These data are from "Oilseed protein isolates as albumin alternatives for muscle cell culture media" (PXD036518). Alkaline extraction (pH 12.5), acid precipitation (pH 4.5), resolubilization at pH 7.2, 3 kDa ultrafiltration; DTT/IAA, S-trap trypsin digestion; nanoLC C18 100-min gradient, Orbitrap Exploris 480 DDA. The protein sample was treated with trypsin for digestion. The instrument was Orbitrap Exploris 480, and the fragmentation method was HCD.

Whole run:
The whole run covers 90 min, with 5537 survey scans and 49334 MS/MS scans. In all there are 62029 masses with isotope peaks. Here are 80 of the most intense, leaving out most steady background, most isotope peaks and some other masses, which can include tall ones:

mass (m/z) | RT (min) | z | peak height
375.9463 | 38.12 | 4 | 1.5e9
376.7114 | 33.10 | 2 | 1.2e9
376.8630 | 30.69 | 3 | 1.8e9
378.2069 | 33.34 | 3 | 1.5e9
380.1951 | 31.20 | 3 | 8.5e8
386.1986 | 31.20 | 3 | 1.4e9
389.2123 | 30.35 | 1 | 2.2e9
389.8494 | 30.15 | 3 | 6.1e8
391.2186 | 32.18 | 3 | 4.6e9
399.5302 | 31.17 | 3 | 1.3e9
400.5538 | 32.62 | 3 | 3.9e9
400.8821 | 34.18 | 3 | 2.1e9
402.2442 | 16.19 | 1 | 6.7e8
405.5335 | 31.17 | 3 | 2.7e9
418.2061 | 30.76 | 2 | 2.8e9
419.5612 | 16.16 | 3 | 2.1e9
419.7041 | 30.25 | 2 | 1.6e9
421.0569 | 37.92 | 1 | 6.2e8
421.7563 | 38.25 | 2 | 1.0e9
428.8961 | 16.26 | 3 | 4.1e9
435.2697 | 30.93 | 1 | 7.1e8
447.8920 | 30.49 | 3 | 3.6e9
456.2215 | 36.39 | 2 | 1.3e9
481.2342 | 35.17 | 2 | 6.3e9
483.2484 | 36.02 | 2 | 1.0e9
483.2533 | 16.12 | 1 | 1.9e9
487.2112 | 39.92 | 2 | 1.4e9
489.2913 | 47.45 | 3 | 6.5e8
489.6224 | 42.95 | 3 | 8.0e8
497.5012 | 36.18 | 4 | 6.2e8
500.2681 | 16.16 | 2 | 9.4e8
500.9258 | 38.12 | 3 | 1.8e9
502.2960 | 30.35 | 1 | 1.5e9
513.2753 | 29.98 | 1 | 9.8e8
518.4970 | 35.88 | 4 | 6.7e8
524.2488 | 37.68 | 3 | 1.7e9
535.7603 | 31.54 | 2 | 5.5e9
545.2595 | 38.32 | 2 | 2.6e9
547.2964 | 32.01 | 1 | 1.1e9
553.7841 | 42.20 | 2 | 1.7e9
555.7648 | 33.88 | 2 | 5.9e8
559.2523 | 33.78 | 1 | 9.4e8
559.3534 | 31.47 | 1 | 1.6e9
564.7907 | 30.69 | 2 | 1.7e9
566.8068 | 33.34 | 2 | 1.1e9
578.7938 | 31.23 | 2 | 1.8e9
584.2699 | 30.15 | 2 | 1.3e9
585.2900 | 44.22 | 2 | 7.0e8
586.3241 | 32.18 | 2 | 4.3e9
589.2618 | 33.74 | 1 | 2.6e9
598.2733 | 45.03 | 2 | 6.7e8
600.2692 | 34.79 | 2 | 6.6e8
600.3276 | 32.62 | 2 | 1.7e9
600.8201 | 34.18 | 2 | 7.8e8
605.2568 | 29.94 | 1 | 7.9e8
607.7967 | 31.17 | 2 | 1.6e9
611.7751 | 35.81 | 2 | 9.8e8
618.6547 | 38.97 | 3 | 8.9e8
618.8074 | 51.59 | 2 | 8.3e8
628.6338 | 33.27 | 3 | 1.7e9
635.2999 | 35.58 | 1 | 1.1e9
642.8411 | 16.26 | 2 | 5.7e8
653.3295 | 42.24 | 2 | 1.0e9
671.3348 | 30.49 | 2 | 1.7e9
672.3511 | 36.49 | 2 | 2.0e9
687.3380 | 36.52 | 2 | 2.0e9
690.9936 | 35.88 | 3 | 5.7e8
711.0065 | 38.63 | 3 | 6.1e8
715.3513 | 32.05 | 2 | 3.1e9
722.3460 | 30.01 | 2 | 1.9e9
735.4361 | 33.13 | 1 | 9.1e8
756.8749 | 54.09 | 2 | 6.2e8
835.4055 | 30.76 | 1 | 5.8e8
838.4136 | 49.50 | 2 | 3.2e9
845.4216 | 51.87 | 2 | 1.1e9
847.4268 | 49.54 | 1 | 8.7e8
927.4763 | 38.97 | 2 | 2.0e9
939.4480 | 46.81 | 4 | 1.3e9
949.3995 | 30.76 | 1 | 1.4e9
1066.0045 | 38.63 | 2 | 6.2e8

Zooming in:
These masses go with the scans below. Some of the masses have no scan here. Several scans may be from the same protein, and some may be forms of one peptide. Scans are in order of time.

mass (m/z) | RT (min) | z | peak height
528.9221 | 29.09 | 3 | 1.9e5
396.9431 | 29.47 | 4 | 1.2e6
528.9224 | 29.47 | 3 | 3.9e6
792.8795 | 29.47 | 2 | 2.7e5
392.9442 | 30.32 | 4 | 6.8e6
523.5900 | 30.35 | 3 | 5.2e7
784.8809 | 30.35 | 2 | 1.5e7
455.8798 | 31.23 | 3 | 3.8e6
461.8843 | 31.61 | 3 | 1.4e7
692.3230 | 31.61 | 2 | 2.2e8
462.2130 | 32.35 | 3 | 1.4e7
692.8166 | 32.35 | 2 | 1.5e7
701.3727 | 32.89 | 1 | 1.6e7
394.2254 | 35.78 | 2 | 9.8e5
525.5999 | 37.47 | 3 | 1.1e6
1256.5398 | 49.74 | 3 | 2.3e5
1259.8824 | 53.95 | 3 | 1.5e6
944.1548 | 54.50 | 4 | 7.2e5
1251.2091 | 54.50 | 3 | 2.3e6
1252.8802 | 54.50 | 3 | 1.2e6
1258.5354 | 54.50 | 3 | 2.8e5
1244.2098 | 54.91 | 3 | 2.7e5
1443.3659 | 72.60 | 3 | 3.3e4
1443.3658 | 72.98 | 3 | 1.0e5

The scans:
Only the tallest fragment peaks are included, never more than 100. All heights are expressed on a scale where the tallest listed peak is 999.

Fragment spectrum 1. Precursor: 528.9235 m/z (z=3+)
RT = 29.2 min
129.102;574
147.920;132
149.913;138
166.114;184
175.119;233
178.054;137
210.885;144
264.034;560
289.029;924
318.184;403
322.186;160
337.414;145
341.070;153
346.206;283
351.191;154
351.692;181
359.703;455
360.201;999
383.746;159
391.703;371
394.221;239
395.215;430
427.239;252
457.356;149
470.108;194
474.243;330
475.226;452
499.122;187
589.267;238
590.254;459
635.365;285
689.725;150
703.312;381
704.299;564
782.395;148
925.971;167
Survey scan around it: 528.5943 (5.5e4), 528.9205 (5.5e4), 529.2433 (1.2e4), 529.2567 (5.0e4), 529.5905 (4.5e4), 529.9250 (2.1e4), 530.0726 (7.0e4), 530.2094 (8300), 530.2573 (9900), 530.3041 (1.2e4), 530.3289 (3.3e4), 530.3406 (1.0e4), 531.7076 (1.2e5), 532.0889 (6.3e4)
ID: GKAHIQM(ox)VNDN(deam)GQR (confidence 95%)
Source protein: a variant or close relative of Cruciferin CRU4 (CRU4, P33522)
Explained peaks:
mz,ion
360.201,y3
704.299,y6
590.254,y5
475.226,y4
318.184,b6++
391.703,b7++
635.365,b6
394.221,b4
175.119,y1
322.186,AHI internal
782.395,b7

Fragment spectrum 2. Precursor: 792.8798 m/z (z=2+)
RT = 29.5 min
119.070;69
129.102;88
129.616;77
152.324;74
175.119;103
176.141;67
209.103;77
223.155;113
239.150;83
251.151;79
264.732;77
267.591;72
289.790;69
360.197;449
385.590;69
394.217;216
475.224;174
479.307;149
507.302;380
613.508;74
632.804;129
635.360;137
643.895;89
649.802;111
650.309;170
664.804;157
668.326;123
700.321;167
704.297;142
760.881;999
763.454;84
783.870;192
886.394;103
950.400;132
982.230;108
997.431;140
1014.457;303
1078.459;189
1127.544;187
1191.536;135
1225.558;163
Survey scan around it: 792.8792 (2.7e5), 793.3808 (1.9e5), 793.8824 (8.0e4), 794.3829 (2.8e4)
Same neutral mass as scan 1, at another charge and at about the same time. Recurring here: that scan's b4, b6, y1, y3, y4 and y6.
ID: GKAHIQM(ox)VNDN(deam)GQR (confidence 99%)
Source protein: a variant or close relative of Cruciferin CRU4 (CRU4, P33522)
Explained peaks:
mz,ion
760.881,prec-CH4SO++
360.197,y3
507.302,b5
1014.457,y9-CH4SO
394.217,b4
783.870,prec-H2O++
1078.459,y9
1127.544,y10-CH4SO
475.224,y4
700.321,y12++
1225.558,b11
664.804,y11++
479.307,a5
704.297,y6
635.360,b6
1191.536,y10
950.400,y8
632.804,y11-CH4SO++
668.326,y12-CH4SO++
223.155,HI-CO internal
886.394,y8-CH4SO
175.119,y1
239.150,b3-H2O
251.151,HI internal
209.103,AH internal

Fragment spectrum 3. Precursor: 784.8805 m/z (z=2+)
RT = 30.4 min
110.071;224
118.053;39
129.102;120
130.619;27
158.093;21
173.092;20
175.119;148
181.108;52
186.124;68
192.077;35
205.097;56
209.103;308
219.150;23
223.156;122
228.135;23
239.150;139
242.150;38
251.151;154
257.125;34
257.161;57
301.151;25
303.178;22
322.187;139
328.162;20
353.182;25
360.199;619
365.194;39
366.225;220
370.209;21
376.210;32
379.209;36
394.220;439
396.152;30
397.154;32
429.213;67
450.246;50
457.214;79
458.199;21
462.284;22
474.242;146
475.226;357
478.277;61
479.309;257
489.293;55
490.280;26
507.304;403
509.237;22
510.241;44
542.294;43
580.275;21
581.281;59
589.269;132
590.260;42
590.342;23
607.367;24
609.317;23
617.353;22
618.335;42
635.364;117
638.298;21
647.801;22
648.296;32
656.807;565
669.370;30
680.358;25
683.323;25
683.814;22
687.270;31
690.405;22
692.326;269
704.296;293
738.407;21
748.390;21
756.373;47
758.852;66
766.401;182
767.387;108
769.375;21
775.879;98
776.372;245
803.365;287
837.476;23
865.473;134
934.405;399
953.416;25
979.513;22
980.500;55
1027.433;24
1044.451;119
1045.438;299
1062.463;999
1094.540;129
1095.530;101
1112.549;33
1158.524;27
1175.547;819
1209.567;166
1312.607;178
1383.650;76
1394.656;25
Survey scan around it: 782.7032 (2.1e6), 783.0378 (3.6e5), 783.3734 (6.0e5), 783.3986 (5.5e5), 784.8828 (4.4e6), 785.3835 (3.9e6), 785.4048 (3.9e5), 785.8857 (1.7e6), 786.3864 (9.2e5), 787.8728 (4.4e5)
Compared with scan 2, this peptide measures about 16.00 Da lighter. Recurring here: that scan's b4, b5, b6, y1, y3, y4 and y6. Shifted by that mass, divided by the ion's charge: scan 2's b11 to 1209.567, y8 to 934.405, y9 to 1062.463, y10 to 1175.547, y11++ to 656.807.
ID: GKAHIQMVNDN(deam)GQR (confidence 98%)
Source protein: a variant or close relative of Cruciferin CRU4 (CRU4, P33522)
Explained peaks:
mz,ion
1062.463,y9
1175.547,y10
360.199,y3
656.807,y11++
394.220,b4
507.304,b5
934.405,y8
475.226,y4
209.103,AH internal
1045.438,y9-NH3
704.296,y6
803.365,y7
692.326,y12++
479.309,a5
776.372,prec-NH3++
110.071,imm(H)
366.225,a4
766.401,b7
1312.607,y11
1209.567,b11
251.151,HI internal
175.119,y1
322.187,AHI internal
239.150,b3-H2O
865.473,b8
1094.540,b10
223.156,HI-CO internal
1044.451,y9-H2O
635.364,b6
775.879,prec-H2O++
457.214,y4-H2O
1383.650,y12
186.124,b2
257.161,b3
489.293,b5-H2O
181.108,AH-CO internal
450.246,AHIQ internal
756.373,y13++
618.335,b6-NH3
242.150,IQ internal
379.209,HIQ internal
648.296,y11-NH3++
376.210,b4-H2O
687.270,y6-NH3
1158.524,y10-NH3
490.280,b5-NH3
683.323,y12-H2O++
1394.656,b13
607.367,a6
837.476,a8
647.801,y11-H2O++
303.178,y2
617.353,b6-H2O
979.513,b9
683.814,y12-NH3++
738.407,a7
158.093,y1-NH3
458.199,y4-NH3
748.390,b7-H2O

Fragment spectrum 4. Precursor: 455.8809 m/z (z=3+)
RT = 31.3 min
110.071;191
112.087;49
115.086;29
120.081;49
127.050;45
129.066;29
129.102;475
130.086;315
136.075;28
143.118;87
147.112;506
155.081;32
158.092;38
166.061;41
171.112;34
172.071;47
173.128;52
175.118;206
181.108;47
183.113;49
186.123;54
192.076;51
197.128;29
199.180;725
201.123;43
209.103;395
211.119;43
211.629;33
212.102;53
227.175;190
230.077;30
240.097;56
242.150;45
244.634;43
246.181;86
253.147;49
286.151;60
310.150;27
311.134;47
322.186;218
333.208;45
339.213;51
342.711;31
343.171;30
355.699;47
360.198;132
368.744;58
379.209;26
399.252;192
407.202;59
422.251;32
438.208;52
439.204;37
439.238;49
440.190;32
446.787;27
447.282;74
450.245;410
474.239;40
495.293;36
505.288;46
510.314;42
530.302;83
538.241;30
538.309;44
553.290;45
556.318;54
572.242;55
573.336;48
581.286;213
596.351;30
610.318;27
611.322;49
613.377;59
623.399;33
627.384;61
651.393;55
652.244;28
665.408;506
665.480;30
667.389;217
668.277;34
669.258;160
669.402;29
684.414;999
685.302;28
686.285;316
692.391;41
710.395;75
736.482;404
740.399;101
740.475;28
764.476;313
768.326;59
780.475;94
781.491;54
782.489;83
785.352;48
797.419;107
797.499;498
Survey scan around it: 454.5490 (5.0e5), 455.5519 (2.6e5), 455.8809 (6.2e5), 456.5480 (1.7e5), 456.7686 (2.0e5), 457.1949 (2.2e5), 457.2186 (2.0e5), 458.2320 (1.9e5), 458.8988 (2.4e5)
ID: AHIQMVNDN(-nh3)GQR (confidence 65%); or AHIQMVN(-nh3)DNGQR (confidence 5%); or other (confidence 30%)
These differ only in where the modification sits.
Source protein: a variant or close relative of Cruciferin CRU4 (CRU4, P33522), if the peptide is right
Explained peaks (first sequence):
mz,ion
450.245,b4
209.103,b2
686.285,y6
322.186,b3
581.286,b5
175.118,y1
110.071,imm(H)
669.258,y6-NH3
360.198,y3
286.151,y2-NH3
768.326,y7-NH3
572.242,y5
112.087,imm(R-NH3)
785.352,y7
181.108,a2
553.290,a5
158.092,y1-NH3
439.204,y4-H2O
668.277,y6-H2O
440.190,y4-NH3
422.251,a4
343.171,y3-NH3
379.209,HIQ internal

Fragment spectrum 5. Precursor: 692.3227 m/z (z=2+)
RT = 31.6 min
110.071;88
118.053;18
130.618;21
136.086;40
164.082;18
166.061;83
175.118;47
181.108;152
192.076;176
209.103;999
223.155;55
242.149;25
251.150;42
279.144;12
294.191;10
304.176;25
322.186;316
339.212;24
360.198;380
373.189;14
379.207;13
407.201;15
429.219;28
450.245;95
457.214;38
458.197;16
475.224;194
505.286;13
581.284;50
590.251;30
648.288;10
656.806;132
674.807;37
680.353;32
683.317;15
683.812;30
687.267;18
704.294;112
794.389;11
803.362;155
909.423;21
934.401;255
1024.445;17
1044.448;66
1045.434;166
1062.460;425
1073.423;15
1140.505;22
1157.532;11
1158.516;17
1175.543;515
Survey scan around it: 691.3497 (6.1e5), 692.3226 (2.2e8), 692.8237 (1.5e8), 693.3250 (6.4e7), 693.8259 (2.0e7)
Compared with scan 3, the neutral mass is about 185.12 Da lighter. Shared peaks include that scan's y3, y4, y6, y7, y8, y9, y10 and y11++. Shifted by that mass: scan 3's b4 to 209.103 (b2 here), b5 to 322.186 (b3 here), b6 to 450.245 (b4 here), b7 to 581.284 (b5 here), b8 to 680.353 (b6 here).
ID: AHIQMVNDN(deam)GQR (confidence 99%)
Source protein: a variant or close relative of Cruciferin CRU4 (CRU4, P33522)
Explained peaks:
mz,ion
209.103,b2
1175.543,y10
1062.460,y9
360.198,y3
322.186,b3
934.401,y8
475.224,y4
1045.434,y9-NH3
803.362,y7
181.108,a2
656.806,y11++
704.294,y6
450.245,b4
110.071,imm(H)
1044.448,y9-H2O
223.155,HI-CO internal
581.284,b5
175.118,y1
251.150,HI internal
457.214,y4-H2O
680.353,b6
590.251,y5
683.812,prec-NH3++
242.149,IQ internal
304.176,b3-H2O
909.423,b8
687.267,y6-NH3
1024.445,b9
1158.516,y10-NH3
458.197,y4-NH3
683.317,prec-H2O++
373.189,IQM internal
379.207,HIQ internal
794.389,b7
1157.532,y10-H2O
294.191,a3
648.288,y11-NH3++

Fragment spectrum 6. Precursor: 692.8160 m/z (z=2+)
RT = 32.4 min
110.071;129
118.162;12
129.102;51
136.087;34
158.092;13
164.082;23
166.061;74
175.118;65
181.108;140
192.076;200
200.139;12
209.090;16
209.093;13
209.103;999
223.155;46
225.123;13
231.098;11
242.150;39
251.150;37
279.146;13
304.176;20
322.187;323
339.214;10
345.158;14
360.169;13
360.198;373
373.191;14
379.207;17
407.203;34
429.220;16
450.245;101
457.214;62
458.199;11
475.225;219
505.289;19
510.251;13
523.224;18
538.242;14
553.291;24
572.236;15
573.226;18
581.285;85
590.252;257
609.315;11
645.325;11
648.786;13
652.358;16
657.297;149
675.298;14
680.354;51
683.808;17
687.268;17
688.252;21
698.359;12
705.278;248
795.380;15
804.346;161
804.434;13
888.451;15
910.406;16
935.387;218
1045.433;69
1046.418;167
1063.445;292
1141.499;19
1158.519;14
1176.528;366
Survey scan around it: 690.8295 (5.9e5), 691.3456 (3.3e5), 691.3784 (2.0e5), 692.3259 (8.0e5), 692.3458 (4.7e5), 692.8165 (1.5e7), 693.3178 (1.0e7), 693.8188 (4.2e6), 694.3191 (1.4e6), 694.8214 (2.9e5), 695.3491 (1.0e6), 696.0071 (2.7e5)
Against scan 5, the neutral mass is about 0.99 Da heavier. Recurring here: that scan's b3, b4, b5, b6, y1, y3, y4 and y5. Moved by the same mass: scan 5's b7 to 795.380, b8 to 910.406, y6 to 705.278, y7 to 804.346, y8 to 935.387.
ID: AHIQMVN(deam)DN(deam)GQR (confidence 98%)
Source protein: a variant or close relative of Cruciferin CRU4 (CRU4, P33522)
Explained peaks:
mz,ion
209.103,b2
360.198,y3
1176.528,y10
322.187,b3
1063.445,y9
590.252,y5
705.278,y6
475.225,y4
935.387,y8
1046.418,y9-NH3
804.346,y7
657.297,y11++
181.108,a2
110.071,imm(H)
450.245,b4
581.285,b5
1045.433,y9-H2O
175.118,y1
457.214,y4-H2O
680.354,b6
223.155,HI-CO internal
242.150,IQ internal
251.150,HI internal
553.291,a5
688.252,y6-NH3
304.176,b3-H2O
573.226,y5-NH3
523.224,y9-H2O++
687.268,y6-H2O
379.207,HIQ internal
683.808,prec-H2O++
910.406,b8
652.358,a6
572.236,y5-H2O
795.380,b7
373.191,IQM internal
1158.519,y10-H2O
510.251,HIQM internal
648.786,y11-NH3++
158.092,y1-NH3
458.199,y4-NH3

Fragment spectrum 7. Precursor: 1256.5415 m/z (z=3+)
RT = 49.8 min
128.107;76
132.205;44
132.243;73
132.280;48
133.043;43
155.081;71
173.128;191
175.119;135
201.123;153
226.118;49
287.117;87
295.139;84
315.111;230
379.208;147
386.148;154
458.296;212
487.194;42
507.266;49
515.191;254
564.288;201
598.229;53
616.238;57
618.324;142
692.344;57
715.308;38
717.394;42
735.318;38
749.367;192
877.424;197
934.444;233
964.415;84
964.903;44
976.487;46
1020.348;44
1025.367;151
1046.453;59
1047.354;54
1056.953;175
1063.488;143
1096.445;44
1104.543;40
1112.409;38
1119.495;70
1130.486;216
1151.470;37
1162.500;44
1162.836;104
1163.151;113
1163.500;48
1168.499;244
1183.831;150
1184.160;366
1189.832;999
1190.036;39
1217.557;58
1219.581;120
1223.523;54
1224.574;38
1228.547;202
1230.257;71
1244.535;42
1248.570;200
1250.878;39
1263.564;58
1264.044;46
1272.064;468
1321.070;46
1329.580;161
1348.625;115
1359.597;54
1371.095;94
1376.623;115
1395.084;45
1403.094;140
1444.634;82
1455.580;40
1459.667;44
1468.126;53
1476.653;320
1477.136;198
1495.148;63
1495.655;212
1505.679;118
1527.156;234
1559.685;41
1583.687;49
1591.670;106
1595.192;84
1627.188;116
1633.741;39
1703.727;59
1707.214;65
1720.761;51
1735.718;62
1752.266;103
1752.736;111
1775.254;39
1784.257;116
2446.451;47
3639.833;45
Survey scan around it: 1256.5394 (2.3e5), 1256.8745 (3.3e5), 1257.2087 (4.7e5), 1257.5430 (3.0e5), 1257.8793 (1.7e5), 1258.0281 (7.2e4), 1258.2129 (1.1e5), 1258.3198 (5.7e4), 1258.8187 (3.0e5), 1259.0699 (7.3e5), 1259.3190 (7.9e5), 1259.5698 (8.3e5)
ID: unidentified

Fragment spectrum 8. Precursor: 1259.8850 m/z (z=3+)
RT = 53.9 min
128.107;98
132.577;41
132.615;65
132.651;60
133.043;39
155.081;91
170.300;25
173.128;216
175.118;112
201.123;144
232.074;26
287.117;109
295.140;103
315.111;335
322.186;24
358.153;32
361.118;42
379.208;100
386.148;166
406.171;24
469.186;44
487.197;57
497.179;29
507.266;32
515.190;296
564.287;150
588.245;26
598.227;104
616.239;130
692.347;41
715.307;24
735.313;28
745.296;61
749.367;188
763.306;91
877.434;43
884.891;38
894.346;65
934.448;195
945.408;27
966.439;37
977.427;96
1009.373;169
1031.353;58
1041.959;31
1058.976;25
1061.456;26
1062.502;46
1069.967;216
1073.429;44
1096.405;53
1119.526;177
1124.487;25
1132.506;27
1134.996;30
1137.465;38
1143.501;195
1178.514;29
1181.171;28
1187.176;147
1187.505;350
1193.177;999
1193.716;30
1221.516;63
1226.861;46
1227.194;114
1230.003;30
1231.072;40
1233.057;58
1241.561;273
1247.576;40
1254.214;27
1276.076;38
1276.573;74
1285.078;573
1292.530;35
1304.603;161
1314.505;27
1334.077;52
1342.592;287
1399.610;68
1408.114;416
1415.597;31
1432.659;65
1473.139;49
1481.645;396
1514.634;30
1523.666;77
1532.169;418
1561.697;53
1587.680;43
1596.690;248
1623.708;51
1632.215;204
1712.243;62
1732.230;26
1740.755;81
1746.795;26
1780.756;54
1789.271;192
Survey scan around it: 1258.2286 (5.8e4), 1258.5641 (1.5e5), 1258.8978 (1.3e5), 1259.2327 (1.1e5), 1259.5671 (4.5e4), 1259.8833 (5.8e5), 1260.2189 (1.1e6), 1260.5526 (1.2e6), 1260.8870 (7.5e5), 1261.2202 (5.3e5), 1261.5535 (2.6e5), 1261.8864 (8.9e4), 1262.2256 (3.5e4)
ID: no reliable match

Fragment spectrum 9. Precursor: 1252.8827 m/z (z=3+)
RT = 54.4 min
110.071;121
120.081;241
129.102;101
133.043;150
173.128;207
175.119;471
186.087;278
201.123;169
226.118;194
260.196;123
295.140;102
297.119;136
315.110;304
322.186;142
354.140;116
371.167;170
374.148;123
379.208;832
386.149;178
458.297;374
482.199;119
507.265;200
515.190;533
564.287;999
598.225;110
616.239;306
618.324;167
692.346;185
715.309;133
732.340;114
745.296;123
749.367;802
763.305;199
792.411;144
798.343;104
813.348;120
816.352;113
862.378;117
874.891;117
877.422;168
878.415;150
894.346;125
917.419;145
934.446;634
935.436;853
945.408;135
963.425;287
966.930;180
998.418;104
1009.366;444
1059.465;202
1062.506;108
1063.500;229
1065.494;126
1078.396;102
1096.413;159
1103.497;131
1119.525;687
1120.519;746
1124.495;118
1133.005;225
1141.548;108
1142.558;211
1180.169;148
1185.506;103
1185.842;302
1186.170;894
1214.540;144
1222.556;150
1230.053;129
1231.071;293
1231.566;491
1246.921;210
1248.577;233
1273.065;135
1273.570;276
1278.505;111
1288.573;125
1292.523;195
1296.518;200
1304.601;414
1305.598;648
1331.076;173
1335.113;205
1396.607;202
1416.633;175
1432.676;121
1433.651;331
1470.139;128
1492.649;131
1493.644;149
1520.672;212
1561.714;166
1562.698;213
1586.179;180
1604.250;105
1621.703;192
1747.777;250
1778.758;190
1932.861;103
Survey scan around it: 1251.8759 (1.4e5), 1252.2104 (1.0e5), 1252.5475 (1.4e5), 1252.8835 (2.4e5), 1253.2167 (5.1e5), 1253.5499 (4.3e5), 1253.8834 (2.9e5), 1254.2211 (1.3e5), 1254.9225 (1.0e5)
ID: VTPGC(cam)AETFMDSPVFGQGQGQEQGQ(deam)GQGQGQGQGFR (confidence 60%); or VTPGC(cam)AETFMDSPVFGQGQGQEQGQGQ(deam)GQGQGQGFR (confidence 20%); or VTPGC(cam)AETFMDSPVFGQGQGQEQGQGQGQ(deam)GQGQGFR (confidence 10%)
These differ only in where the modification sits.
Source protein: a variant or close relative of Cruciferin CRU4 (CRU4, P33522)
Explained peaks (first sequence):
mz,ion
564.287,y5
1186.170,y34+++
379.208,y3
749.367,y7
1119.525,y11
1305.598,y13
934.446,y9
515.190,PGC(cam)AE internal
1231.566,y24++ 13C
175.119,y1
1433.651,y14
616.239,PGC(cam)AET internal
315.110,PGC(cam) internal
1231.071,y24++
963.425,b9
186.087,GQ internal
1747.777,y17
120.081,imm(F)
1248.577,y12
1133.005,y22++
1562.698,y15
173.128,a2
1059.465,y21++
1296.518,b12
507.265,y4
1621.703,y31++
1778.758,y34++
692.346,y6
1586.179,y30++
966.930,y19++
386.149,PGC(cam)A internal
1416.633,y14-NH3
371.167,GQGQ internal
201.123,b2
877.422,y8
133.043,imm(C(cam))
1222.556,y24-NH3++
1493.644,b14 13C
917.419,y9-NH3
322.186,y2
945.408,b9-H2O
715.309,b7
1492.649,b14
1288.573,y13-NH3
1124.495,y22-NH3++
732.340,y7-NH3
816.352,b8
1278.505,b12-H2O
1062.506,y10
798.343,b8-H2O
1932.861,y19

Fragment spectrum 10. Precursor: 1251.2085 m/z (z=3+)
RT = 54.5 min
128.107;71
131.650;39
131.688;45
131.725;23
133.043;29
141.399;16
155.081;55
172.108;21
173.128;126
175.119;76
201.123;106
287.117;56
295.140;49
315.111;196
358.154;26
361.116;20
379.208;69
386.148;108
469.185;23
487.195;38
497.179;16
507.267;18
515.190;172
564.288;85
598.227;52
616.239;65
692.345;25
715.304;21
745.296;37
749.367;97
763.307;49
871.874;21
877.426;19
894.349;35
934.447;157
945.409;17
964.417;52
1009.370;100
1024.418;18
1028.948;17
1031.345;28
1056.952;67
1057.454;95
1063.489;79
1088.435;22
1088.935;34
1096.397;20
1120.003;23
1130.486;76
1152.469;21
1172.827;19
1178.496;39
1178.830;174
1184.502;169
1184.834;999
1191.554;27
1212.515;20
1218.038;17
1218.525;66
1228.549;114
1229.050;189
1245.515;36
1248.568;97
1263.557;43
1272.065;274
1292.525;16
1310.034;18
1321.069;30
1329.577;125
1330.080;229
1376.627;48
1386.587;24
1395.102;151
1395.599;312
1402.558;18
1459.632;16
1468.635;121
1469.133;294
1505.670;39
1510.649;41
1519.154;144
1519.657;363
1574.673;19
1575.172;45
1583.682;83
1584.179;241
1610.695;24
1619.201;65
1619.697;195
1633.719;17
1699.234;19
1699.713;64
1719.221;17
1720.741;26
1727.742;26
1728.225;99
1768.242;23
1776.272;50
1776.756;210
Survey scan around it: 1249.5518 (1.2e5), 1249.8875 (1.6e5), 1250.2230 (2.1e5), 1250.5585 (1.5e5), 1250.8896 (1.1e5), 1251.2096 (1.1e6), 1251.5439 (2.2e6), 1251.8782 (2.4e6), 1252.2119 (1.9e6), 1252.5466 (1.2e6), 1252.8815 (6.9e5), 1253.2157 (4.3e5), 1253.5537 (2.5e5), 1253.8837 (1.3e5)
ID: no confident match

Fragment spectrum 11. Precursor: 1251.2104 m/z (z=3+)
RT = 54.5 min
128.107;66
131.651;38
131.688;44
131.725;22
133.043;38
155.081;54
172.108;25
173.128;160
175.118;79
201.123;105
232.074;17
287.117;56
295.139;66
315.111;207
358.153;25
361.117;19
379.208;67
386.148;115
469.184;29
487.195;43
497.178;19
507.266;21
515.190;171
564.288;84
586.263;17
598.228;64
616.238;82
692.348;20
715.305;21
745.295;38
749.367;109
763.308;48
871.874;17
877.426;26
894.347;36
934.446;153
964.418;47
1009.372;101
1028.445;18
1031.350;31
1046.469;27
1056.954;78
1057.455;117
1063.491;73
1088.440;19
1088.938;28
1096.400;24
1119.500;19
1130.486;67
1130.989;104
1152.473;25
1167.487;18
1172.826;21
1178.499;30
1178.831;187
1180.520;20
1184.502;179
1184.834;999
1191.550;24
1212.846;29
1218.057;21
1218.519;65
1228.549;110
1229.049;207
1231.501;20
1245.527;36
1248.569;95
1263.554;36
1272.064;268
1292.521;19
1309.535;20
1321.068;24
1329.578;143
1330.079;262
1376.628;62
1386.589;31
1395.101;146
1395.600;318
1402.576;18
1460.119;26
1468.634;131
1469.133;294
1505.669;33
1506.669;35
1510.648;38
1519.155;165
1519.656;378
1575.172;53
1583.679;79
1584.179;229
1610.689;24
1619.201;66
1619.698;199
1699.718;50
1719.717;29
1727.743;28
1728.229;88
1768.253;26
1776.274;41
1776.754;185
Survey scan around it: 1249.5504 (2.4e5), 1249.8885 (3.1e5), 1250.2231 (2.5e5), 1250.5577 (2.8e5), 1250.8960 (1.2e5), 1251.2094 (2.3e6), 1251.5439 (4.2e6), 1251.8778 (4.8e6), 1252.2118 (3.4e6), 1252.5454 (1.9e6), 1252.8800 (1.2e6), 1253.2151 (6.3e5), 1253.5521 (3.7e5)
ID: no confident match

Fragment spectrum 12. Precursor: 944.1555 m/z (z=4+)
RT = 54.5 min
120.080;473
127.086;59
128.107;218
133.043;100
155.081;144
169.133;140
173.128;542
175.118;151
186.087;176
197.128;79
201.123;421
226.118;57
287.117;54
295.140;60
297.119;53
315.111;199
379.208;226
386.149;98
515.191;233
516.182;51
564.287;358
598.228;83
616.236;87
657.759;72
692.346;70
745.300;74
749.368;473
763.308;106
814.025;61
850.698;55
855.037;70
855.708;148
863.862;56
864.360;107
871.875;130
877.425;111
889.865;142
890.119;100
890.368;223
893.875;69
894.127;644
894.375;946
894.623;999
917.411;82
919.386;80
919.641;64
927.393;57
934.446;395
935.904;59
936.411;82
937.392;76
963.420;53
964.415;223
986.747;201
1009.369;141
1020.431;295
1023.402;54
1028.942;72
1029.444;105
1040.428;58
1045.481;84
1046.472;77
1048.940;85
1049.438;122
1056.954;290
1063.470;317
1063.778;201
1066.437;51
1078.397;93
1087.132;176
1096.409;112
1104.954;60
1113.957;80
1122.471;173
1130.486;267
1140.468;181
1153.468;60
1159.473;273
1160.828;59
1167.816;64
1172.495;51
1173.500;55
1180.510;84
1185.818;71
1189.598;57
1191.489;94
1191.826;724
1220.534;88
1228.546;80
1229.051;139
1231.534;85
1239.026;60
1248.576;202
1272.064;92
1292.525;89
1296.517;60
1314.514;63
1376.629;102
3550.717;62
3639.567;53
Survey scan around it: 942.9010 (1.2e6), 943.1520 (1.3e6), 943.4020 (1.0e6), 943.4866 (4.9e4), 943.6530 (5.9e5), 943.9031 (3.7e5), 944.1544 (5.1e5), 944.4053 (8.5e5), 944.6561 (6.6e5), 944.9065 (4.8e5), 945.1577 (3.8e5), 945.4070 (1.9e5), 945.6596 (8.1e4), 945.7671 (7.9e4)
ID: VTPGC(cam)AETFMDSP(ox)VFGQ(deam)GQGQEQGQ(deam)GQGQGQGQGFR (confidence 10%); or VTPGC(cam)AETFM(ox)DSPVFGQGQGQ(deam)EQGQ(deam)GQGQGQGQGFR (confidence 10%); or VTPGC(cam)AETFM(ox)DSPVFGQGQ(deam)GQEQGQ(deam)GQGQGQGQGFR (confidence 10%); or VTPGC(cam)AETFM(ox)DSPVFGQGQGQEQ(deam)GQ(deam)GQGQGQGQGFR (confidence 10%); or other (confidence 60%)
These differ only in where the modification sits.
Source protein: a variant or close relative of Cruciferin CRU4 (CRU4, P33522), if the peptide is right
Explained peaks (first sequence):
mz,ion
894.623,y34++++ 13C2
894.375,y34++++ 13C
894.127,y34++++
173.128,a2
120.080,imm(F)
749.368,y7
201.123,b2
934.446,y9
564.287,y5
515.191,PGC(cam)AE internal
379.208,y3
1248.576,y12
315.111,PGC(cam) internal
175.118,y1
877.425,y8
133.043,imm(C(cam))
386.149,PGC(cam)A internal
616.236,PGC(cam)AET internal
1231.534,y12-NH3
1045.481,y10-NH3
919.386,y35++++
692.346,y6
919.641,y35++++ 13C
1296.517,b12
963.420,b9

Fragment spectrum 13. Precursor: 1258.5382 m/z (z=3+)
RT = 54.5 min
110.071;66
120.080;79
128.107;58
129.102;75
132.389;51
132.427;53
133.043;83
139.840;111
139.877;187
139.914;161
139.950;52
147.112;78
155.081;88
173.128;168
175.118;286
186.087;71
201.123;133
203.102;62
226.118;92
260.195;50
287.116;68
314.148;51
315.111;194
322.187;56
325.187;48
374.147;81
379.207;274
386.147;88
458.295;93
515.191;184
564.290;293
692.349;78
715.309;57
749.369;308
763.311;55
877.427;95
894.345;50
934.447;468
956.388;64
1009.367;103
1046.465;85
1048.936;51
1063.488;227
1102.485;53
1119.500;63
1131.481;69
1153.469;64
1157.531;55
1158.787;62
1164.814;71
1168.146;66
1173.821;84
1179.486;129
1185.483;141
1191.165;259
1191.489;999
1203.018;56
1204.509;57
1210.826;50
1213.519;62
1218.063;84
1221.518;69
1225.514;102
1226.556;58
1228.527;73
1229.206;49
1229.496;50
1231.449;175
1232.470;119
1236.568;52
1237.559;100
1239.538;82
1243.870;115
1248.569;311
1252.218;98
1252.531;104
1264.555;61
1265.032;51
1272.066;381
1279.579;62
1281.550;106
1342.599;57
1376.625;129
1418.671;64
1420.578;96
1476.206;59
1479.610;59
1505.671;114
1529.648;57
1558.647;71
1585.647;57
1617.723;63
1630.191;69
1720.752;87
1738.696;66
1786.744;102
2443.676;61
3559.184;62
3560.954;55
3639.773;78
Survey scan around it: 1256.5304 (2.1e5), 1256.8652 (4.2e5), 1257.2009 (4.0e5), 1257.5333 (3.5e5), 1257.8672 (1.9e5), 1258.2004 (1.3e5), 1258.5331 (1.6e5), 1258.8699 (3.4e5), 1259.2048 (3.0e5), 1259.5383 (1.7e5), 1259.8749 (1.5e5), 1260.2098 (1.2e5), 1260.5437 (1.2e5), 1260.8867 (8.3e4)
ID: VTPGC(cam)AETFM(ox)DSPVFGQGQGQ(deam)EQGQGQ(deam)GQGQGQGFR (confidence 20%); or VTPGC(cam)AETFM(ox)DSPVFGQ(deam)GQGQEQGQGQ(deam)GQGQGQGFR (confidence 15%); or VTPGC(cam)AETFM(ox)DSPVFGQGQ(deam)GQEQGQGQ(deam)GQGQGQGFR (confidence 15%); or VTPGC(cam)AETFM(ox)DSPVFGQGQGQEQ(deam)GQGQ(deam)GQGQGQGFR (confidence 15%); or other (confidence 35%)
These differ only in where the modification sits.
Source protein: a variant or close relative of Cruciferin CRU4 (CRU4, P33522), if the peptide is right
Explained peaks (first sequence):
mz,ion
934.447,y9
1248.569,y12
749.369,y7
564.290,y5
175.118,y1
379.207,y3
1063.488,y10
315.111,PGC(cam) internal
515.191,PGC(cam)AE internal
173.128,a2
201.123,b2
1252.531,prec-H2O+++
1225.514,y35+++
877.427,y8
386.147,PGC(cam)A internal
1046.465,y10-NH3
133.043,imm(C(cam))
120.080,imm(F)
692.349,y6
1630.191,y31++
715.309,b7
322.187,y2
314.148,QGQ internal

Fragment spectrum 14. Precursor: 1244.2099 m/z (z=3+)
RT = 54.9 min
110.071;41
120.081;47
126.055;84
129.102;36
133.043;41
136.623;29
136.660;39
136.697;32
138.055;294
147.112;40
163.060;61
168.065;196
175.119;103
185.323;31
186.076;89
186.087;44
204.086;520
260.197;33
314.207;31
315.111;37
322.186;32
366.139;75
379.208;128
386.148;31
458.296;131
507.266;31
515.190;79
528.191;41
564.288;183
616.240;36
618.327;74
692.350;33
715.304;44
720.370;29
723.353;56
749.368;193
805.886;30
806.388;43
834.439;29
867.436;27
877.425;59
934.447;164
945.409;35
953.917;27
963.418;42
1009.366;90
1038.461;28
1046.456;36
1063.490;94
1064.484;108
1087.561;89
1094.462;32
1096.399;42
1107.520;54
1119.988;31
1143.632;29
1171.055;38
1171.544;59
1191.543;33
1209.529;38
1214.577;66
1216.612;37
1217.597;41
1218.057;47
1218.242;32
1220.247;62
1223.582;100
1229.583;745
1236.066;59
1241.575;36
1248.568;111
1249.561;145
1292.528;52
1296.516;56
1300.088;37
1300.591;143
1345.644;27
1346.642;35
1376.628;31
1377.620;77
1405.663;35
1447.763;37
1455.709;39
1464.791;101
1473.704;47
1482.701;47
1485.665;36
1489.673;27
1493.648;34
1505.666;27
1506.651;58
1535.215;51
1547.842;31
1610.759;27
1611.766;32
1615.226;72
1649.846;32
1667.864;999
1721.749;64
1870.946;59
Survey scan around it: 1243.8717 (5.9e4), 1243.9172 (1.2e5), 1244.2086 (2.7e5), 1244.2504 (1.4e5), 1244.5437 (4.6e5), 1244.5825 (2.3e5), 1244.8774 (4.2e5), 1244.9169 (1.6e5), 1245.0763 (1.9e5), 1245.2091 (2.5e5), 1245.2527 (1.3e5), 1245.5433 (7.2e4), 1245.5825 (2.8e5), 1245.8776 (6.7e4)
ID: VTPGC(cam)AETFMDSPVFGQGQSQEQ(deam)GQEGQGQGQGFR (confidence 65%); or VTPGC(cam)AETFMDSPVFGQGQSQ(deam)EQGQEGQGQGQGFR (confidence 20%); or VTPGC(cam)AETFMDSPVFGQGQSQEQGQ(deam)EGQGQGQGFR (confidence 5%)
These differ only in where the modification sits.
Source protein: a variant or close relative of Cruciferin CRU4 (CRU4, P33522)
Explained peaks (first sequence):
mz,ion
749.368,y7
564.288,y5
934.447,y9
1249.561,y12 13C
379.208,y3
1248.568,y12
175.119,y1
1063.490,y10
515.190,PGC(cam)AE internal
1377.620,y13
1721.749,y16
877.425,y8
1506.651,y14
1296.516,b12
120.081,imm(F)
1218.057,y23++
715.304,b7
963.418,b9
133.043,imm(C(cam))
1209.529,y23-NH3++
315.111,PGC(cam) internal
1046.456,y20++
616.240,PGC(cam)AET internal
945.409,b9-H2O
692.350,y6
1191.543,y11
322.186,y2
1094.462,b10
386.148,PGC(cam)A internal
1119.988,y21++
507.266,y4
953.917,y18++

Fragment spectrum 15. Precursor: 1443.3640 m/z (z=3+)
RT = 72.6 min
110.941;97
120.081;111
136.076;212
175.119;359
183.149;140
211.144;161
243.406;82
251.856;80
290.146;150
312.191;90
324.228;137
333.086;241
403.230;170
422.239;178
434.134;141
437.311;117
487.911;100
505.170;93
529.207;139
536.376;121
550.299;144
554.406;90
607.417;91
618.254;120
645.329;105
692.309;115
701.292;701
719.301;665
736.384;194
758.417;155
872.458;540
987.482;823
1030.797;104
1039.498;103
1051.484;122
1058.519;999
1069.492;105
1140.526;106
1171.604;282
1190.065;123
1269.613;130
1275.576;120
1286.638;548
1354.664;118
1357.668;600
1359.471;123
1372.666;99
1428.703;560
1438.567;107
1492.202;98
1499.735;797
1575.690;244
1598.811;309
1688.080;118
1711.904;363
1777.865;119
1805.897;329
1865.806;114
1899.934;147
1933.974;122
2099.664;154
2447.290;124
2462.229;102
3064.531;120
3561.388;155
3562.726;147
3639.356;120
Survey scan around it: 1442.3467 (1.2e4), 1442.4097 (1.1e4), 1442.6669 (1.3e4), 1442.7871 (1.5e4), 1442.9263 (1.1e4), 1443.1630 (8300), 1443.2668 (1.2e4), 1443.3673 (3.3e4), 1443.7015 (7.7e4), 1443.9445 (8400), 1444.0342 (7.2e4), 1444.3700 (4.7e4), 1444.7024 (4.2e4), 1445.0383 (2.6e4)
ID: C(cam)GDTIATPPGVAQWFYNN(deam)GNEPLILVAAADIAN(deam)NLNQLDR (confidence 60%); or C(cam)GDTIATPPGVAQWFYNNGN(deam)EPLILVAAADIAN(deam)NLNQLDR (confidence 15%); or C(cam)GDTIATPPGVAQWFYN(deam)NGNEPLILVAAADIAN(deam)NLNQLDR (confidence 10%)
These differ only in where the modification sits.
Source protein: a variant or close relative of Cruciferin CRU4 (CRU4, P33522)
Explained peaks (first sequence):
mz,ion
1058.519,y9
987.482,y8
1499.735,y14
701.292,b7-H2O
719.301,b7
1357.668,y12
1428.703,y13
1286.638,y11
872.458,y7
1711.904,y16
175.119,y1
1598.811,y15
1171.604,y10
333.086,b3
136.076,imm(Y)
422.239,PPGVA internal
403.230,y3
211.144,PL internal
758.417,y6
290.146,y2
550.299,PPGVAQ internal
434.134,b4
183.149,PL-CO internal
529.207,b5-H2O
324.228,PLI internal
1269.613,y11-NH3
1051.484,b11-H2O
536.376,PLILV internal
618.254,b6
437.311,PLIL internal
120.081,imm(F)
1140.526,b12
645.329,y5
1069.492,b11
607.417,PLILVA internal

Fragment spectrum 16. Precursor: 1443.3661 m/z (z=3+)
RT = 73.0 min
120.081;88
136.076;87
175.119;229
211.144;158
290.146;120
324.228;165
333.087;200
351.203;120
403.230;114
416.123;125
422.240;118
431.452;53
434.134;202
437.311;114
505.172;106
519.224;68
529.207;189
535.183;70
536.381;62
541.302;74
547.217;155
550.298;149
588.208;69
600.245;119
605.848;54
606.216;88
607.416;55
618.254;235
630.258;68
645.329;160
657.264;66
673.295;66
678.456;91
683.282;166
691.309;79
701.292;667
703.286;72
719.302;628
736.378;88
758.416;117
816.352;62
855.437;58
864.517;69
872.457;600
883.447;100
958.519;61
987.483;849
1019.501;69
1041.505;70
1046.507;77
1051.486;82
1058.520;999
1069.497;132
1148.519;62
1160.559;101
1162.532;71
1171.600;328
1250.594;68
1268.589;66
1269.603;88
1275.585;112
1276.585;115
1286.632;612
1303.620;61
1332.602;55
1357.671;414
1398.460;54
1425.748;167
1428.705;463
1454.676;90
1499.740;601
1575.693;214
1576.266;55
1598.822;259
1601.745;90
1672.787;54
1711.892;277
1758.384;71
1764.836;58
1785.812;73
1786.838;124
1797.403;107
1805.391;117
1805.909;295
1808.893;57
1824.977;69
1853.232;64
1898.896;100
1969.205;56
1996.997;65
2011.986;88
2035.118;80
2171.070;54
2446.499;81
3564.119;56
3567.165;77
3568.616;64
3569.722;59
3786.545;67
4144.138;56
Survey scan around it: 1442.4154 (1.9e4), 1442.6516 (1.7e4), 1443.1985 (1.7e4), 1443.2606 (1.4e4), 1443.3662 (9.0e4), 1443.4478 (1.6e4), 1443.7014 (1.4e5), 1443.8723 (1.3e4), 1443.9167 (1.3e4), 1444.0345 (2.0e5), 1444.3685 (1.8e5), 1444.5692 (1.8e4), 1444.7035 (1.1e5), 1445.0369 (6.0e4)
ID: C(cam)GDTIATPPGVAQWFYNN(deam)GNEPLILVAAADIAN(deam)NLNQLDR (confidence 70%); or C(cam)GDTIATPPGVAQWFYN(deam)NGNEPLILVAAADIAN(deam)NLNQLDR (confidence 15%); or C(cam)GDTIATPPGVAQWFYNNGN(deam)EPLILVAAADIAN(deam)NLNQLDR (confidence 10%)
These differ only in where the modification sits.
Source protein: a variant or close relative of Cruciferin CRU4 (CRU4, P33522)
Explained peaks (first sequence):
mz,ion
1058.520,y9
987.483,y8
701.292,b7-H2O
719.302,b7
1286.632,y11
1499.740,y14
872.457,y7
1428.705,y13
1357.671,y12
1171.600,y10
1805.909,y33++ 13C
1711.892,y16
1598.822,y15
618.254,b6
175.119,y1
434.134,b4
333.087,b3
529.207,b5-H2O
324.228,PLI internal
645.329,y5
211.144,PL internal
547.217,b5
550.298,PPGVAQ internal
1069.497,b11
416.123,b4-H2O
290.146,y2
351.203,PPGV internal
600.245,b6-H2O
422.240,PPGVA internal
1805.391,y33++
758.416,y6
403.230,y3
437.311,PLIL internal
1454.676,b14
1601.745,b15
1269.603,y11-NH3
120.081,imm(F)
136.076,imm(Y)
1051.486,b11-H2O
2035.118,y19
691.309,a7
1041.505,y9-NH3
1824.977,y17
519.224,a5
1250.594,b13-H2O
1268.589,b13
816.352,b8
536.381,PLILV internal
855.437,y7-NH3
607.416,PLILVA internal

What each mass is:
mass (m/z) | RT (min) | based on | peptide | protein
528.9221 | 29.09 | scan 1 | GKAHIQM(ox)VNDN(deam)GQR | a variant or close relative of CRU4
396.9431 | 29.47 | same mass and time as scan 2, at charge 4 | GKAHIQM(ox)VNDN(deam)GQR | a variant or close relative of CRU4
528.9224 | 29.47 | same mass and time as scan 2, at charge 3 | GKAHIQM(ox)VNDN(deam)GQR | a variant or close relative of CRU4
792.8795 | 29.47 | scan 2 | GKAHIQM(ox)VNDN(deam)GQR | a variant or close relative of CRU4
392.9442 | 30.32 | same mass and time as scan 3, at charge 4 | GKAHIQMVNDN(deam)GQR | a variant or close relative of CRU4
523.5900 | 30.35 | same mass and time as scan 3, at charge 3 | GKAHIQMVNDN(deam)GQR | a variant or close relative of CRU4
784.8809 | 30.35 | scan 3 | GKAHIQMVNDN(deam)GQR | a variant or close relative of CRU4
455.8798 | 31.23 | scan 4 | AHIQMVNDN(-nh3)GQR (uncertain) | a variant or close relative of CRU4, if the peptide is right
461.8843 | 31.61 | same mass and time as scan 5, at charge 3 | AHIQMVNDN(deam)GQR | a variant or close relative of CRU4
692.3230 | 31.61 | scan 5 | AHIQMVNDN(deam)GQR | a variant or close relative of CRU4
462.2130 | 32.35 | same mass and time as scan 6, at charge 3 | AHIQMVN(deam)DN(deam)GQR | a variant or close relative of CRU4
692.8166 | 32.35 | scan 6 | AHIQMVN(deam)DN(deam)GQR | a variant or close relative of CRU4
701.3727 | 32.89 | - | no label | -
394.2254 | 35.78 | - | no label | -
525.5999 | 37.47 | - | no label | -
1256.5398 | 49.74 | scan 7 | no label | -
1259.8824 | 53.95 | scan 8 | no label | -
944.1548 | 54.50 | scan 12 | VTPGC(cam)AETFMDSP(ox)VFGQ(deam)GQGQEQGQ(deam)GQGQGQGQGFR (only a guess) | a variant or close relative of CRU4, if the peptide is right
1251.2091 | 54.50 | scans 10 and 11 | no label | -
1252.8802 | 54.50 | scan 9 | VTPGC(cam)AETFMDSPVFGQGQGQEQGQ(deam)GQGQGQGQGFR (site uncertain) | a variant or close relative of CRU4
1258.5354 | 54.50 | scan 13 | VTPGC(cam)AETFM(ox)DSPVFGQGQGQ(deam)EQGQGQ(deam)GQGQGQGFR (only a guess) | a variant or close relative of CRU4, if the peptide is right
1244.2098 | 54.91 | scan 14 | VTPGC(cam)AETFMDSPVFGQGQSQEQ(deam)GQEGQGQGQGFR (site uncertain) | a variant or close relative of CRU4
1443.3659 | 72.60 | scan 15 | C(cam)GDTIATPPGVAQWFYNN(deam)GNEPLILVAAADIAN(deam)NLNQLDR (site uncertain) | a variant or close relative of CRU4
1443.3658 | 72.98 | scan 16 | C(cam)GDTIATPPGVAQWFYNN(deam)GNEPLILVAAADIAN(deam)NLNQLDR (site uncertain) | a variant or close relative of CRU4

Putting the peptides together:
- Scans 1, 2, 3, 5, 6, 9, 14, 15 and 16: 5 peptides of Cruciferin CRU4 (CRU4, P33522) or of its close relatives. Scans 4, 12 and 13 may belong here too.